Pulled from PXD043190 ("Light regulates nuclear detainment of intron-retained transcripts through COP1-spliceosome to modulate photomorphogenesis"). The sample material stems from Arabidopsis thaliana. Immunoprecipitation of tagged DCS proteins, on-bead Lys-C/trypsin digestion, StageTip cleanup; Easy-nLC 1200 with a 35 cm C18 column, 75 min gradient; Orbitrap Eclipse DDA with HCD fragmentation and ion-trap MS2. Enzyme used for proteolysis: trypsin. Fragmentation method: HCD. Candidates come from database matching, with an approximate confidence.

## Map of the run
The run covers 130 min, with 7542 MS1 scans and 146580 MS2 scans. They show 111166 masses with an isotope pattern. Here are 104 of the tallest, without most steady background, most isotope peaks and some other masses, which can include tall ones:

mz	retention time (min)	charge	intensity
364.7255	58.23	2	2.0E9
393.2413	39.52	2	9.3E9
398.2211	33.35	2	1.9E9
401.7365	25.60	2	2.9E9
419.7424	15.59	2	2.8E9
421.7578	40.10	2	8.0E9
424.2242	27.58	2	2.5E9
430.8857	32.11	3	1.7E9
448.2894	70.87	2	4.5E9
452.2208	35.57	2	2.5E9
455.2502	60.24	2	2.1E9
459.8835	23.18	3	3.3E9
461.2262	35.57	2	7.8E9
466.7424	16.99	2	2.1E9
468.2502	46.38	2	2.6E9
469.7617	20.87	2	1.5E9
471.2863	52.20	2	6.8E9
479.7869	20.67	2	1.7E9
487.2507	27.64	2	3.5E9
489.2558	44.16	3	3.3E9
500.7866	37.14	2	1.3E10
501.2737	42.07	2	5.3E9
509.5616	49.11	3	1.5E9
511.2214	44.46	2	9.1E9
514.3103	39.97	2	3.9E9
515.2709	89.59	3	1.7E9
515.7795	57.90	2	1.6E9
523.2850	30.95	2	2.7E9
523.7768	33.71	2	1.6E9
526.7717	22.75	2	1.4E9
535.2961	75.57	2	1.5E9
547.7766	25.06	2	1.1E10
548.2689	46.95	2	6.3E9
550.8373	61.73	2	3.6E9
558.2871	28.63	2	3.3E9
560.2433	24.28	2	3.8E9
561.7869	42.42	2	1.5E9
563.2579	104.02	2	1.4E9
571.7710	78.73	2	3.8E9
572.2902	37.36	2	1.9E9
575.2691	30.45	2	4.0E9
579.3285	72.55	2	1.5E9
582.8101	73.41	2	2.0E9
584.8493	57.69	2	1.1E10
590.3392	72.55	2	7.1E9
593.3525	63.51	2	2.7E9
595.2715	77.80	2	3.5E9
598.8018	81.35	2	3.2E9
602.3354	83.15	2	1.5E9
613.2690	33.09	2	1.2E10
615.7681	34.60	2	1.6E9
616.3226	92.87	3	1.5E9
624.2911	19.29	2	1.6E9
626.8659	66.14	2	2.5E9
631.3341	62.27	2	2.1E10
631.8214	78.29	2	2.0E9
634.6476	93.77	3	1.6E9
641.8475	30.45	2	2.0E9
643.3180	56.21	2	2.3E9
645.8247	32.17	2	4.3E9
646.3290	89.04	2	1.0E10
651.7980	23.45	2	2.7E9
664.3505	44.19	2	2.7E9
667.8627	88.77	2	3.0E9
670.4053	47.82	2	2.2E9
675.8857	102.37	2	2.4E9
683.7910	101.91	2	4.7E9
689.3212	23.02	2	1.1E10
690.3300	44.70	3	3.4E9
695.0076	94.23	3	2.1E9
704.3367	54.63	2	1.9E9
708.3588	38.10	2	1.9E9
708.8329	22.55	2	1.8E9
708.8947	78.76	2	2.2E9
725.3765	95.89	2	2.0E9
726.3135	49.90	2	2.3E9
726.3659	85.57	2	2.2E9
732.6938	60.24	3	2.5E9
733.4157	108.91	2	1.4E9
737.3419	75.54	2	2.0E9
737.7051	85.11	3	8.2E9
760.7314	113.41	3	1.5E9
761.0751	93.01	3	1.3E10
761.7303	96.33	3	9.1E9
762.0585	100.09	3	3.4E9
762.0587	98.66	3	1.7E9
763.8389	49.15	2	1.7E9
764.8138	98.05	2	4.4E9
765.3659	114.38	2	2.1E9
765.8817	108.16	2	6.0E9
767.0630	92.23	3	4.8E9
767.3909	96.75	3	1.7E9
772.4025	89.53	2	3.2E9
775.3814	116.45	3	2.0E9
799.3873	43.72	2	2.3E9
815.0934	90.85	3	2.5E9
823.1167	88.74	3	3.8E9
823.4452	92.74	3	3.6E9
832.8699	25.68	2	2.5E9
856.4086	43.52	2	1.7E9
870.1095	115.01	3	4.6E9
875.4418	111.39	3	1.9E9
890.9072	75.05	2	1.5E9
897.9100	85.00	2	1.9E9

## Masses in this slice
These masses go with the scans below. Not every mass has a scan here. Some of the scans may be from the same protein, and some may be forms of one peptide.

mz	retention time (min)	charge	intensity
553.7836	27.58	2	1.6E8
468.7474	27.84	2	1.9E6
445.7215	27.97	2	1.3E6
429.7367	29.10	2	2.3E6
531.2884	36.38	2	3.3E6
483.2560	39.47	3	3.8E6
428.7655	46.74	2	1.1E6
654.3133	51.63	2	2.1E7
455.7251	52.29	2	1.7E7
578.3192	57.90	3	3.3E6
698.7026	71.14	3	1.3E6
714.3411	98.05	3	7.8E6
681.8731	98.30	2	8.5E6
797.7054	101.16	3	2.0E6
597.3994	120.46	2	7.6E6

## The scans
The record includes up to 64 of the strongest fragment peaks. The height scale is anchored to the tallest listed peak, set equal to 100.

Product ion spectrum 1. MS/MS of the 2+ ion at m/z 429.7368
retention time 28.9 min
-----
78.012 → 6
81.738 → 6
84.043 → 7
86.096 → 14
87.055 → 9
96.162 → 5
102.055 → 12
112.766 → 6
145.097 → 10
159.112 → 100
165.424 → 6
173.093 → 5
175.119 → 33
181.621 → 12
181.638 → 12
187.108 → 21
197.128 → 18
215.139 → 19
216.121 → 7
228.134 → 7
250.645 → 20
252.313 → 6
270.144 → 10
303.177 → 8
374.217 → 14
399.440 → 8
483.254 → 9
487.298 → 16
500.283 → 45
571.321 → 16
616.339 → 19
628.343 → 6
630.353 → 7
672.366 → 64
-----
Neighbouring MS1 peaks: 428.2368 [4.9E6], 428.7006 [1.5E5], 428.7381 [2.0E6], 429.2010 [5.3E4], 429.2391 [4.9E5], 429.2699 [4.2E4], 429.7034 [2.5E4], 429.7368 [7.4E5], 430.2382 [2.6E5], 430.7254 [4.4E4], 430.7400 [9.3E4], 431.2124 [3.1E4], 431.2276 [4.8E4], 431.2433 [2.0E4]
Ion assignments:
m/z 159.112: a2
m/z 672.366: y6
m/z 500.283: y4
m/z 175.119: y1
m/z 187.108: b2
m/z 250.645: y4(2+)
m/z 571.321: y5
m/z 86.096: imm. L/I
m/z 270.144: b3-H2O
m/z 145.097: internal-TA-CO
m/z 483.254: y4-NH3
m/z 173.093: internal-TA
Likeliest peptide: SVTAPLDR
Assignment confidence: 95%
From: Thylakoid ADP,ATP carrier protein, chloroplastic (TAAC, Q9M024)

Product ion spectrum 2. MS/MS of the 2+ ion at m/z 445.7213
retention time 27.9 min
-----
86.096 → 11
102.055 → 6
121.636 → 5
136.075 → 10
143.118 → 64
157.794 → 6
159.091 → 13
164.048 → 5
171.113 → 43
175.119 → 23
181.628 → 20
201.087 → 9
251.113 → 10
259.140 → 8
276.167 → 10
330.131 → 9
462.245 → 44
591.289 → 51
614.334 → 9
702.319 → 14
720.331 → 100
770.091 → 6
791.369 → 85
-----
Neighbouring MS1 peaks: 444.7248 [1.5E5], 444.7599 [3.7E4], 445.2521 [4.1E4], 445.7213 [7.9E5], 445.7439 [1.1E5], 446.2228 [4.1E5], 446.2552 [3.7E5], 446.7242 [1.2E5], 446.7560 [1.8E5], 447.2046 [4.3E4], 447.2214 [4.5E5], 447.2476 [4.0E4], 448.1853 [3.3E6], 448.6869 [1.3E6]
Ion assignments:
m/z 720.331: y5
m/z 791.369: y6
m/z 143.118: a2
m/z 591.289: y4
m/z 462.245: y3
m/z 171.113: b2
m/z 175.119: y1
m/z 702.319: y5-H2O
m/z 159.091: imm. W
m/z 276.167: y2
m/z 201.087: internal-AE
m/z 330.131: internal-AEE
m/z 259.140: y2-NH3
m/z 102.055: imm. E
Likeliest peptide: VAEEWTR
Assignment confidence: 99%
From: Heme oxygenase 1, chloroplastic (HO1, O48782)

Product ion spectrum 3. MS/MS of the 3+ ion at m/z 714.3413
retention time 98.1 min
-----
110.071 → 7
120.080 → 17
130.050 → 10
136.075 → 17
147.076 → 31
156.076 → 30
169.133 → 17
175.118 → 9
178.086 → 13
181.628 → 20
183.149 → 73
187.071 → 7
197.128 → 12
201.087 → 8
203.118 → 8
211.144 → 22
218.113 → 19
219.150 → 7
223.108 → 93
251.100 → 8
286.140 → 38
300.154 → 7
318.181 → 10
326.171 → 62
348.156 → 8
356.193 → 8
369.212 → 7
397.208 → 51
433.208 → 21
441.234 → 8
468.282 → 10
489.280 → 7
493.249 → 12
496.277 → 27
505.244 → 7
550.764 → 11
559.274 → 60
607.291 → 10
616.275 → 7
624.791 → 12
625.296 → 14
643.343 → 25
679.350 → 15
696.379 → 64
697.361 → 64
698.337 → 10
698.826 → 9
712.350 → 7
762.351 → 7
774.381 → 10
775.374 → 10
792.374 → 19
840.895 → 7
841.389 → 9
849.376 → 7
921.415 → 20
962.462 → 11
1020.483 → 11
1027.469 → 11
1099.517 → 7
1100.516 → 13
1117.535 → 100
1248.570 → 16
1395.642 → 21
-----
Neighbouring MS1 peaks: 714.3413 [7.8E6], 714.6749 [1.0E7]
Ion assignments:
m/z 1117.535: y10
m/z 223.108: a2
m/z 183.149: internal-PI-CO
m/z 326.171: internal-PID
m/z 559.274: y10(2+)
m/z 397.208: internal-PIDA
m/z 286.140: internal-DAV
m/z 156.076: y1
m/z 496.277: internal-PIDAV
m/z 643.343: internal-PIDAVF
m/z 211.144: internal-PI
m/z 1395.642: y12
m/z 433.208: internal-DAVF
m/z 921.415: y8
m/z 792.374: y7
m/z 169.133: internal-PV-CO
m/z 120.080: imm. F
m/z 136.075: imm. Y
m/z 1248.570: y11
m/z 625.296: internal-PVENAN
m/z 1100.516: y10-NH3
m/z 493.249: y4
m/z 197.128: internal-PV
m/z 624.791: y11(2+)
m/z 1020.483: y9
m/z 550.764: y10-NH3(2+)
m/z 318.181: internal-AVF
m/z 607.291: y5
m/z 774.381: y14-H2O(2+)
m/z 698.337: y12(2+)
m/z 356.193: y3
m/z 251.100: b2
m/z 348.156: b3
m/z 1099.517: y10-H2O
m/z 616.275: y11-NH3(2+)
m/z 187.071: internal-DA
m/z 840.895: y15(2+)
m/z 110.071: imm. H
m/z 300.154: internal-IDA
Likeliest peptide: SYPIDAVFMPVENANHSIH
Assignment confidence: 99%
From: DNA-directed RNA polymerase subunit alpha (rpoA, P56762)

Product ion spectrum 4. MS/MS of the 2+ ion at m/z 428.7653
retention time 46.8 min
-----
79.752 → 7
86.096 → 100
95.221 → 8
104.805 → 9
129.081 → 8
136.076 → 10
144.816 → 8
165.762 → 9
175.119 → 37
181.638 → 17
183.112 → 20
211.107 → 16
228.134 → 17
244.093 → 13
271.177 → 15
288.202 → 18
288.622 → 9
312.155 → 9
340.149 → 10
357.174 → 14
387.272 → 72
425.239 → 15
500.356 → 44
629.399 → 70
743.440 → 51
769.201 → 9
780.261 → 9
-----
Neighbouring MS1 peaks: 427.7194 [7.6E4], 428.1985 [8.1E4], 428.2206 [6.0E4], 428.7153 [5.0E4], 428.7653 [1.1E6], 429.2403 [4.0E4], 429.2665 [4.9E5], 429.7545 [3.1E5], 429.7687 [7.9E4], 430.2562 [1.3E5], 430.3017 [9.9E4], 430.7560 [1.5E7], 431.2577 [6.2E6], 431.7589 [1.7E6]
Ion assignments:
m/z 86.096: imm. L/I
m/z 387.272: y3
m/z 629.399: y5
m/z 743.440: y6
m/z 500.356: y4
m/z 175.119: y1
m/z 288.202: y2
m/z 228.134: b2
m/z 211.107: b2-NH3
m/z 271.177: y2-NH3
m/z 357.174: b3
m/z 244.093: internal-NE
m/z 340.149: b3-NH3
Likeliest peptide: LNEIVLR
Assignment confidence: 98%
From: DNA-directed RNA polymerase subunit alpha (rpoA, P56762)

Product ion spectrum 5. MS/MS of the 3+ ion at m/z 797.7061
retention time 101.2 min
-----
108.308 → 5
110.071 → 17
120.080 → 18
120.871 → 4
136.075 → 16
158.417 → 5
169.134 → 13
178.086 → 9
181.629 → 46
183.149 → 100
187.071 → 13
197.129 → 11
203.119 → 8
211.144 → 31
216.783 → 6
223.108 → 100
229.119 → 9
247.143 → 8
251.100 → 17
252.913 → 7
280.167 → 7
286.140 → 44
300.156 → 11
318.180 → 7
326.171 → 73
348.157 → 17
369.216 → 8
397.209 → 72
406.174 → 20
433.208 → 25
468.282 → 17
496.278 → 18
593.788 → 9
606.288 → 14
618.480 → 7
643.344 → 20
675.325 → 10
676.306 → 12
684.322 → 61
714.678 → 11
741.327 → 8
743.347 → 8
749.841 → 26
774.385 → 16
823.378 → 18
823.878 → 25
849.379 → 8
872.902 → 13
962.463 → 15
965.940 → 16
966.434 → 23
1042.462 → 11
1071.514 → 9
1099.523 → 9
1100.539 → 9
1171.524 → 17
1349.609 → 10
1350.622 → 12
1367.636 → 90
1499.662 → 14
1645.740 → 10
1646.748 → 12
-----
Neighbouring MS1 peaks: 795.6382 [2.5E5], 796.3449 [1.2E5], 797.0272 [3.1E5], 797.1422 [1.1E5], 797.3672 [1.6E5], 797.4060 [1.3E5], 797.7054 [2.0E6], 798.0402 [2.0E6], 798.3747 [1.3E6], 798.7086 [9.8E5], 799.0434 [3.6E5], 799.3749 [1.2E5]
Compared with scan 3, this peptide measures about 250.09 Da heavier. Shared peaks include scan 3's b2 and b3. Moved by the same mass: that scan's y1 to 406.174 (y3 here), y3 to 606.288 (y5 here), y4 to 743.347 (y6 here), y7 to 1042.462 (y9 here), y8 to 1171.524 (y10 here).
Ion assignments:
m/z 183.149: internal-PI-CO
m/z 223.108: a2
m/z 1367.636: y12
m/z 326.171: internal-PID
m/z 397.209: internal-PIDA
m/z 684.322: y12(2+)
m/z 286.140: internal-DAV
m/z 211.144: internal-PI
m/z 749.841: y13(2+)
m/z 433.208: internal-DAVF
m/z 823.878: y14(2+)+i
m/z 966.434: y17(2+)+i
m/z 643.344: internal-PIDAVF
m/z 406.174: y3
m/z 823.378: y14(2+)
m/z 120.080: imm. F
m/z 496.278: internal-PIDAV
m/z 251.100: b2
m/z 110.071: imm. H
m/z 348.157: b3
m/z 1171.524: y10
m/z 136.075: imm. Y
m/z 965.940: y17(2+)
m/z 606.288: y5
m/z 872.902: y15(2+)
m/z 187.071: internal-DA
m/z 169.134: internal-PV-CO
m/z 1350.622: y12-NH3
m/z 1646.748: y14+i
m/z 197.129: internal-PV
m/z 300.156: internal-IDA
m/z 1042.462: y9
m/z 1349.609: y12-H2O
m/z 675.325: y12-H2O(2+)
m/z 1645.740: y14
m/z 229.119: internal-ID
m/z 247.143: internal-VF
m/z 741.327: y13-NH3(2+)
m/z 743.347: y6
m/z 318.180: internal-AVF
Likeliest peptide: SYPIDAVFMPVENANHSIHSY
Assignment confidence: 99%
From: DNA-directed RNA polymerase subunit alpha (rpoA, P56762)

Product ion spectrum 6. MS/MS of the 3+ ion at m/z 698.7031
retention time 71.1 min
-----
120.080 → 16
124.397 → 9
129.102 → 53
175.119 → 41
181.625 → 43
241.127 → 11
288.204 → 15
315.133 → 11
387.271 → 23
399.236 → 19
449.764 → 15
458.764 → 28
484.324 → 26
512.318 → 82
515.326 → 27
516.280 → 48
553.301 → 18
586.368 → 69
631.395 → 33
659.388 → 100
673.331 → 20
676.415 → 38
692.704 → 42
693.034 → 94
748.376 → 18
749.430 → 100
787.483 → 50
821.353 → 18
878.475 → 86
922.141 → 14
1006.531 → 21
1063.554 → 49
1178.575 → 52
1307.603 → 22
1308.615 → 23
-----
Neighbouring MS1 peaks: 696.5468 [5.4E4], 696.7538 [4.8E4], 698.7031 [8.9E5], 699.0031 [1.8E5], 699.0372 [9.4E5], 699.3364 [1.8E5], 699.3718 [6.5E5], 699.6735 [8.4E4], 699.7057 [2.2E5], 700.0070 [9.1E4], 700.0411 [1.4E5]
Ion assignments:
m/z 659.388: b5
m/z 749.430: y6
m/z 693.034: parent-NH3(3+)
m/z 878.475: y7
m/z 512.318: b4
m/z 586.368: y5
m/z 1178.575: y10
m/z 787.483: b6
m/z 1063.554: y9
m/z 516.280: b8(2+)
m/z 692.704: parent-H2O(3+)
m/z 175.119: y1
m/z 631.395: a5
m/z 458.764: b7(2+)
m/z 515.326: y4
m/z 484.324: a4
m/z 387.271: y3
m/z 1006.531: y8
m/z 673.331: b11(2+)
m/z 399.236: b3
m/z 120.080: imm. F
m/z 449.764: b7-H2O(2+)
m/z 288.204: y2
Likeliest peptide: RELIFKEDGQEYAQVLR
Assignment confidence: 99%
From: Eukaryotic translation initiation factor 4C (MXH1.2, F4K1D3)

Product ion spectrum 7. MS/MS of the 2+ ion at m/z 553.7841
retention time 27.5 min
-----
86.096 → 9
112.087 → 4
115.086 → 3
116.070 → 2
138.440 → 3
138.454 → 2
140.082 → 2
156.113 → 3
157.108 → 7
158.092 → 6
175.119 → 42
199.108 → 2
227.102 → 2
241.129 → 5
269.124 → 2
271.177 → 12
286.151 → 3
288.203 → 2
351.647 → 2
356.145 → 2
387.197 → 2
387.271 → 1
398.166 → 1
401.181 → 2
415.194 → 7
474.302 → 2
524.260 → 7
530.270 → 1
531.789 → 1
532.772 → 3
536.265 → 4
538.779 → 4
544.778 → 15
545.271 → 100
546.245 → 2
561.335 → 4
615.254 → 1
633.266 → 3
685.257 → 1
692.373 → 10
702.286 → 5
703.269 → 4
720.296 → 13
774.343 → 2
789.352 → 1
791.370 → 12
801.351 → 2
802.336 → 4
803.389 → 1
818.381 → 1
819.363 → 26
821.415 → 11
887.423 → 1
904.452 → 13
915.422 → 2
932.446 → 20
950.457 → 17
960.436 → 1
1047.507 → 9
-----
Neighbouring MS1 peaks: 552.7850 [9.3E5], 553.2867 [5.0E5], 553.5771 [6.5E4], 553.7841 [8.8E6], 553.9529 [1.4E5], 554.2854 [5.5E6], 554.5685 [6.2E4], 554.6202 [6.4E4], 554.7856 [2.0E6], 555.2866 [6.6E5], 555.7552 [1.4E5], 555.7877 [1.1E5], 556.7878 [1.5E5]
Ion assignments:
m/z 545.271: parent-NH3(2+)
m/z 175.119: y1
m/z 819.363: b7
m/z 932.446: b8
m/z 950.457: y8
m/z 544.778: parent-H2O(2+)
m/z 904.452: a8
m/z 720.296: b6
m/z 791.370: a7
m/z 271.177: y2-NH3
m/z 821.415: y7
m/z 692.373: y6
m/z 86.096: imm. L/I
m/z 415.194: b3
m/z 157.108: y1-H2O
m/z 158.092: y1-NH3
m/z 702.286: b6-H2O
m/z 112.087: imm. R-NH3
m/z 802.336: b7-NH3
m/z 561.335: y5
m/z 703.269: b6-NH3
m/z 286.151: b2
m/z 633.266: b5
m/z 915.422: b8-NH3
m/z 269.124: b2-NH3
m/z 351.647: b6-H2O(2+)
m/z 474.302: y4
m/z 801.351: b7-H2O
m/z 401.181: b7-H2O(2+)
m/z 387.197: a3
m/z 288.203: y2
m/z 387.271: y3
m/z 398.166: b3-NH3
m/z 615.254: b5-H2O
Likeliest peptide: REEMSSVLR
Assignment confidence: 99%
From: Large ribosomal subunit protein eL36y (RPL36B, Q9M352) (or a close relative)

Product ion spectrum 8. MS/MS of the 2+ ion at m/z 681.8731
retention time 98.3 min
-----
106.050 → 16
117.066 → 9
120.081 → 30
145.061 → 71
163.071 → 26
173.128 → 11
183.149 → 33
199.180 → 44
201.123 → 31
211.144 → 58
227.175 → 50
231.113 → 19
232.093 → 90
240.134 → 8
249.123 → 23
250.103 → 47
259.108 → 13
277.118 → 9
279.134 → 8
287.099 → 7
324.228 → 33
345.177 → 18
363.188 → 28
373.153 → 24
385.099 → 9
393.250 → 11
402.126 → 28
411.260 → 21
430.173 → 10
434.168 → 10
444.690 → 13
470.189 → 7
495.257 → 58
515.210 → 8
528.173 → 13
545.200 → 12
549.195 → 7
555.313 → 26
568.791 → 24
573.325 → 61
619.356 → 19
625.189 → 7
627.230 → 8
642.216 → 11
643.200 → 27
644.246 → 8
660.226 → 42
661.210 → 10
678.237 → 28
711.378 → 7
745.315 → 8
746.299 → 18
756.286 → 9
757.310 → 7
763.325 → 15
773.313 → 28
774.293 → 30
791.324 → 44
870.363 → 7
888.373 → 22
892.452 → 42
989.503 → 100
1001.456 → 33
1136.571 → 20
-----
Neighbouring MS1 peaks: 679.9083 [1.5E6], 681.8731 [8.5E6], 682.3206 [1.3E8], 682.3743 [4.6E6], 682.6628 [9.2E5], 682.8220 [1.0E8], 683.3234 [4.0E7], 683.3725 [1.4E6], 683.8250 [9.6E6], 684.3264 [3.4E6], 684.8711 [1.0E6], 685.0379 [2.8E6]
Ion assignments:
m/z 989.503: y9
m/z 495.257: y9(2+)
m/z 227.175: b2
m/z 199.180: a2
m/z 892.452: y8
m/z 120.081: imm. F
m/z 568.791: y10(2+)
m/z 1136.571: y10
m/z 619.356: y5
m/z 279.134: y2
Likeliest peptide: LLFPTGDALRPY
Assignment confidence: 80%
From: Signal peptide peptidase (SPP, O81062), if the peptide is right

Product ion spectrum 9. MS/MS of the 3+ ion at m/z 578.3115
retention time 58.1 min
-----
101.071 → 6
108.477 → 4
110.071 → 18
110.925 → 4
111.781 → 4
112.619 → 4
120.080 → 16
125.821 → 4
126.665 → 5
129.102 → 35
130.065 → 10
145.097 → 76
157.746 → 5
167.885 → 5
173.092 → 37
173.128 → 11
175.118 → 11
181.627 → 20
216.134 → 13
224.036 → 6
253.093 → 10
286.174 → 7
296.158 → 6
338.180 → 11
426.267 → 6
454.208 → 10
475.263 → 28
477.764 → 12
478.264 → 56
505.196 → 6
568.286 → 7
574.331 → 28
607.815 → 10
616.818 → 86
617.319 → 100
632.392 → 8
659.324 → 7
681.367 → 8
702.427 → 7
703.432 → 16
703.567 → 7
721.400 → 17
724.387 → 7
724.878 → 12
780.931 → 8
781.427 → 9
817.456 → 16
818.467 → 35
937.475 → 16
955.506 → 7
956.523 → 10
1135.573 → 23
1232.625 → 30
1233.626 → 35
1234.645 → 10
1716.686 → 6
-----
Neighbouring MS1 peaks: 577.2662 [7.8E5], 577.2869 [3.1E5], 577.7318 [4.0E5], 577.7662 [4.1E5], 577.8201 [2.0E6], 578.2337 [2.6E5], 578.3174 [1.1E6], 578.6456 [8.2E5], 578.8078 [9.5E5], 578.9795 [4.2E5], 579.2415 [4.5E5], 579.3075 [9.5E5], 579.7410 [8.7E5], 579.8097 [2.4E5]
Ion assignments:
m/z 617.319: y11(2+)+i
m/z 616.818: y11(2+)
m/z 145.097: a2
m/z 173.092: b2
m/z 1233.626: y11+i
m/z 1232.625: y11
m/z 574.331: y5
m/z 475.263: y4
m/z 1135.573: y10
m/z 721.400: y6
m/z 937.475: y8
m/z 120.080: imm. F
m/z 216.134: internal-SK
m/z 175.118: y1
m/z 607.815: y11-H2O(2+)
m/z 781.427: y14(2+)+i
m/z 780.931: y14(2+)
m/z 568.286: y10(2+)
m/z 286.174: b3
m/z 724.387: y13(2+)
m/z 296.158: internal-PPT
Likeliest peptide: TALSKPPTSEFVNVSR
Assignment confidence: 99%
From: Elongation factor 1-delta 2 (At2g18110, Q9SI20)

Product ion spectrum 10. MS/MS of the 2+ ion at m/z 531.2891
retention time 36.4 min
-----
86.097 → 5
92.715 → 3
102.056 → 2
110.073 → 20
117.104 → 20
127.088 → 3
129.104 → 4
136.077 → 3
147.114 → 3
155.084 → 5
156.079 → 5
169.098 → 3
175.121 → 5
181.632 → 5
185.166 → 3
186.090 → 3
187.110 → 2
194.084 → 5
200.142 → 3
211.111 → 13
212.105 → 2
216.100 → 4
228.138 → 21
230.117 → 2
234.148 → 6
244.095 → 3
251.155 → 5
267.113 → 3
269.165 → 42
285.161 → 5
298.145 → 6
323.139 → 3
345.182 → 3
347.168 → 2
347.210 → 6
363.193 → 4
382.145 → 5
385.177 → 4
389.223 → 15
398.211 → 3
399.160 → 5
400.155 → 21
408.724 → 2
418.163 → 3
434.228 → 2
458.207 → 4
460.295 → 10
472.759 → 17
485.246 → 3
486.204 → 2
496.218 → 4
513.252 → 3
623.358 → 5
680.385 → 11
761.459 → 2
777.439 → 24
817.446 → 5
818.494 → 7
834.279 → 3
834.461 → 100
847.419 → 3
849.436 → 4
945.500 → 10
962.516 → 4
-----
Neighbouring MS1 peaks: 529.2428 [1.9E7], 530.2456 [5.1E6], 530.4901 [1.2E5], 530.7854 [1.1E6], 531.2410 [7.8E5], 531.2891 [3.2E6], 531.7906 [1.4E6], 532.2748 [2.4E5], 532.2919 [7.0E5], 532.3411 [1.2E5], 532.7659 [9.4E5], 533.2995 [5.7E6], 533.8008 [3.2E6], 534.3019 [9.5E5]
Ion assignments:
m/z 834.461: y8
m/z 777.439: y7
m/z 228.138: b2
m/z 472.759: y9-H2O(2+)
m/z 389.223: y7(2+)
m/z 211.111: b2-NH3
m/z 680.385: y6
m/z 460.295: y4
m/z 945.500: y9-NH3
m/z 347.210: y3
m/z 623.358: y5
m/z 155.084: internal-GP
m/z 86.097: imm. L/I
m/z 175.121: y1
m/z 285.161: b3
m/z 962.516: y9
m/z 186.090: internal-QG
m/z 200.142: a2
m/z 136.077: imm. Y
m/z 127.088: internal-GP-CO
m/z 212.105: internal-GPG
Likeliest peptide: VQGPGYITAR
Assignment confidence: 99%
From: DNA-directed RNA polymerase subunit alpha (rpoA, P56762)

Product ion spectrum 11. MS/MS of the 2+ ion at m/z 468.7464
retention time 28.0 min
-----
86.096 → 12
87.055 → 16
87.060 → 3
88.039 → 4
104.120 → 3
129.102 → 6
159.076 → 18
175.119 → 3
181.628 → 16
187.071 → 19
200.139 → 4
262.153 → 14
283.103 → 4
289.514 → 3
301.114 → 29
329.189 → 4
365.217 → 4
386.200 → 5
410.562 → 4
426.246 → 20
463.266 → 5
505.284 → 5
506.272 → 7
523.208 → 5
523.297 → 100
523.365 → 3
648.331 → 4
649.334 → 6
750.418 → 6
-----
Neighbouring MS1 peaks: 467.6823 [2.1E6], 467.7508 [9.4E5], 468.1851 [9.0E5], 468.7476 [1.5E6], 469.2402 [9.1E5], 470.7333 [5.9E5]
Ion assignments:
m/z 523.297: y5
m/z 301.114: b3
m/z 426.246: y4
m/z 187.071: b2
m/z 159.076: a2
m/z 87.055: imm. N
m/z 262.153: y5(2+)
m/z 86.096: imm. L/I
m/z 506.272: y5-NH3
m/z 750.418: y7
m/z 283.103: b3-H2O
m/z 329.189: y3
m/z 88.039: a1
m/z 365.217: internal-IPPG
m/z 175.119: y1
Likeliest peptide: DANIPPGPR
Assignment confidence: 99%
From: Chloroplastic import inner membrane translocase subunit HP30-1 (HP30-1, Q9SCK3)

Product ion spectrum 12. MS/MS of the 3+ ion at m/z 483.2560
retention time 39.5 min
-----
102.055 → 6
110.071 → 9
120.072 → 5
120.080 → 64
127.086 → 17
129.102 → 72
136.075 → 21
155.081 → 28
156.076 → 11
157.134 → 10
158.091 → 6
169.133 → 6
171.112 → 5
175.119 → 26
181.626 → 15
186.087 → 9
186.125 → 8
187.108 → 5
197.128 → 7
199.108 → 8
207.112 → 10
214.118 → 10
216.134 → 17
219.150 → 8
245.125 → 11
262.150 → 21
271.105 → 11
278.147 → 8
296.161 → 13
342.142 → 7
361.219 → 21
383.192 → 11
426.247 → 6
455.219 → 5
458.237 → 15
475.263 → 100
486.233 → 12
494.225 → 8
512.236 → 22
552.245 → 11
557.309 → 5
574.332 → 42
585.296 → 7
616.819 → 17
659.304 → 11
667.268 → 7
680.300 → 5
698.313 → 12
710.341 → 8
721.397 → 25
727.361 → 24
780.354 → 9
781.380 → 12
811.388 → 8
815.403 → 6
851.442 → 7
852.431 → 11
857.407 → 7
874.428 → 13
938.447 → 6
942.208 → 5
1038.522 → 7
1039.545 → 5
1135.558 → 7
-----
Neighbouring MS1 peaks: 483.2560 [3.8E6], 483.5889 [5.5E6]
Compared with scan 9, the neutral mass is about 285.17 Da lighter. Recurring here: scan 9's y1, y4, y5, y6 and y11(2+).
Ion assignments:
m/z 475.263: y4
m/z 120.080: imm. F
m/z 574.332: y5
m/z 175.119: y1
m/z 721.397: y6
m/z 727.361: b7
m/z 512.236: internal-PPTSE
m/z 262.150: y2
m/z 361.219: y3
m/z 216.134: b2
m/z 616.819: y11(2+)
m/z 458.237: y4-NH3
m/z 296.161: b3-NH3
m/z 874.428: b8
m/z 659.304: internal-PPTSEF
m/z 383.192: internal-PPTS
m/z 245.125: y2-NH3
m/z 214.118: internal-VN
m/z 186.125: internal-VN-CO
m/z 199.108: b2-NH3
m/z 710.341: b7-NH3
m/z 857.407: b8-NH3
m/z 1038.522: y9
m/z 585.296: b11-NH3(2+)
m/z 102.055: imm. E
m/z 158.091: y1-NH3
m/z 557.309: y5-NH3
m/z 187.108: internal-VS
Likeliest peptide: SKPPTSEFVNVSR
Assignment confidence: 95%
Next best: KSPPTSEFVNVSR (confidence 5%)
Two adjacent residues could be the other way round.
From: Elongation factor 1-delta 2 (At2g18110, Q9SI20)

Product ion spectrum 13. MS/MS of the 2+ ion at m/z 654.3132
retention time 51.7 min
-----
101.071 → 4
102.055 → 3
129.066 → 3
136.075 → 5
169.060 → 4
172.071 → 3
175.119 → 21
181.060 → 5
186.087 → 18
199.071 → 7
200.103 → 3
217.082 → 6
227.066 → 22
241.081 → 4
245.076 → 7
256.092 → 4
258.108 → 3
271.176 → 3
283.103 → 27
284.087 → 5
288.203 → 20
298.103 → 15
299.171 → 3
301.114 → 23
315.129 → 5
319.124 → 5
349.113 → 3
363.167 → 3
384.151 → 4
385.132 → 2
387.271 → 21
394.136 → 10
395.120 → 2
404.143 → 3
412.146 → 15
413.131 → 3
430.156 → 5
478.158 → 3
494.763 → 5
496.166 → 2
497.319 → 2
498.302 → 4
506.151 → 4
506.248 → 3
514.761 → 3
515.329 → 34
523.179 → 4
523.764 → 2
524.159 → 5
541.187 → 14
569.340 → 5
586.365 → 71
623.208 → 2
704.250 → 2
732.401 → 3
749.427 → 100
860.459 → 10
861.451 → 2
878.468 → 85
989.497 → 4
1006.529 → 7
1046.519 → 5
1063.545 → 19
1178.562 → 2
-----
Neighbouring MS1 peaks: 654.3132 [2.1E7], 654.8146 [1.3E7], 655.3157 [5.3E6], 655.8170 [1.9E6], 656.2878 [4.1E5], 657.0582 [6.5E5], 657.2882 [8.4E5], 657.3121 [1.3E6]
Relative to scan 6, the neutral mass is about 786.48 Da lighter. Recurring here: scan 6's y2, y3, y4, y5, y6, y7, y8 and y9.
Ion assignments:
m/z 749.427: y6
m/z 878.468: y7
m/z 586.365: y5
m/z 515.329: y4
m/z 301.114: internal-DGQ
m/z 227.066: b2-H2O
m/z 175.119: y1
m/z 387.271: y3
m/z 288.203: y2
m/z 1063.545: y9
m/z 186.087: internal-GQ
m/z 412.146: b4-H2O
m/z 541.187: b5-H2O
m/z 860.459: y7-H2O
m/z 1006.529: y8
m/z 245.076: b2
m/z 217.082: a2
m/z 1046.519: y9-NH3
m/z 430.156: b4
m/z 494.763: y8-H2O(2+)
m/z 315.129: internal-GQE
m/z 136.075: imm. Y
m/z 569.340: y5-NH3
m/z 284.087: b3-H2O
m/z 498.302: y4-NH3
m/z 101.071: imm. Q
m/z 989.497: y8-NH3
m/z 271.176: y2-NH3
m/z 363.167: internal-YAQ
m/z 732.401: y6-NH3
m/z 200.103: internal-AQ
m/z 258.108: internal-QE
m/z 102.055: a1
m/z 299.171: internal-AQV
m/z 413.131: b4-NH3
m/z 704.250: b6-H2O
m/z 497.319: y4-H2O
m/z 861.451: y7-NH3
m/z 523.764: y9-NH3(2+)
Likeliest peptide: EDGQEYAQVLR
Assignment confidence: 99%
From: Eukaryotic translation initiation factor 4C (MXH1.2, F4K1D3)

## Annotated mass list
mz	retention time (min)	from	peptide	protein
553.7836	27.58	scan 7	REEMSSVLR	RPL36B (or a close relative)
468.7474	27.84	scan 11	DANIPPGPR	HP30-1
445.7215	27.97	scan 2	VAEEWTR	HO1
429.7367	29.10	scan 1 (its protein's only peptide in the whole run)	SVTAPLDR	TAAC (rests on one peptide)
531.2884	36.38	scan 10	VQGPGYITAR	rpoA
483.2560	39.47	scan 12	SKPPTSEFVNVSR	At2g18110
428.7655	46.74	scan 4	LNEIVLR	rpoA
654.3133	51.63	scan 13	EDGQEYAQVLR	MXH1.2
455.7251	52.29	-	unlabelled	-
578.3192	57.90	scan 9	TALSKPPTSEFVNVSR	At2g18110
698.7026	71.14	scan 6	RELIFKEDGQEYAQVLR	MXH1.2
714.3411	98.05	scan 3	SYPIDAVFMPVENANHSIH	rpoA
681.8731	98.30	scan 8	LLFPTGDALRPY (uncertain)	SPP, if the peptide is right
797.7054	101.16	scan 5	SYPIDAVFMPVENANHSIHSY	rpoA
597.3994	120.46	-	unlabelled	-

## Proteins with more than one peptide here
- Scans 3, 4, 5 and 10: 4 peptides of DNA-directed RNA polymerase subunit alpha (rpoA, P56762). These scans cover residues 91-97, 110-119 and 169-189 of its 329 residues.
- Scans 6 and 13: 2 peptides of Eukaryotic translation initiation factor 4C (MXH1.2, F4K1D3). These scans cover residues 24-40 of its 150 residues.
- Scans 9 and 12: 2 peptides of Elongation factor 1-delta 2 (At2g18110, Q9SI20). These scans cover residues 40-55 of its 231 residues.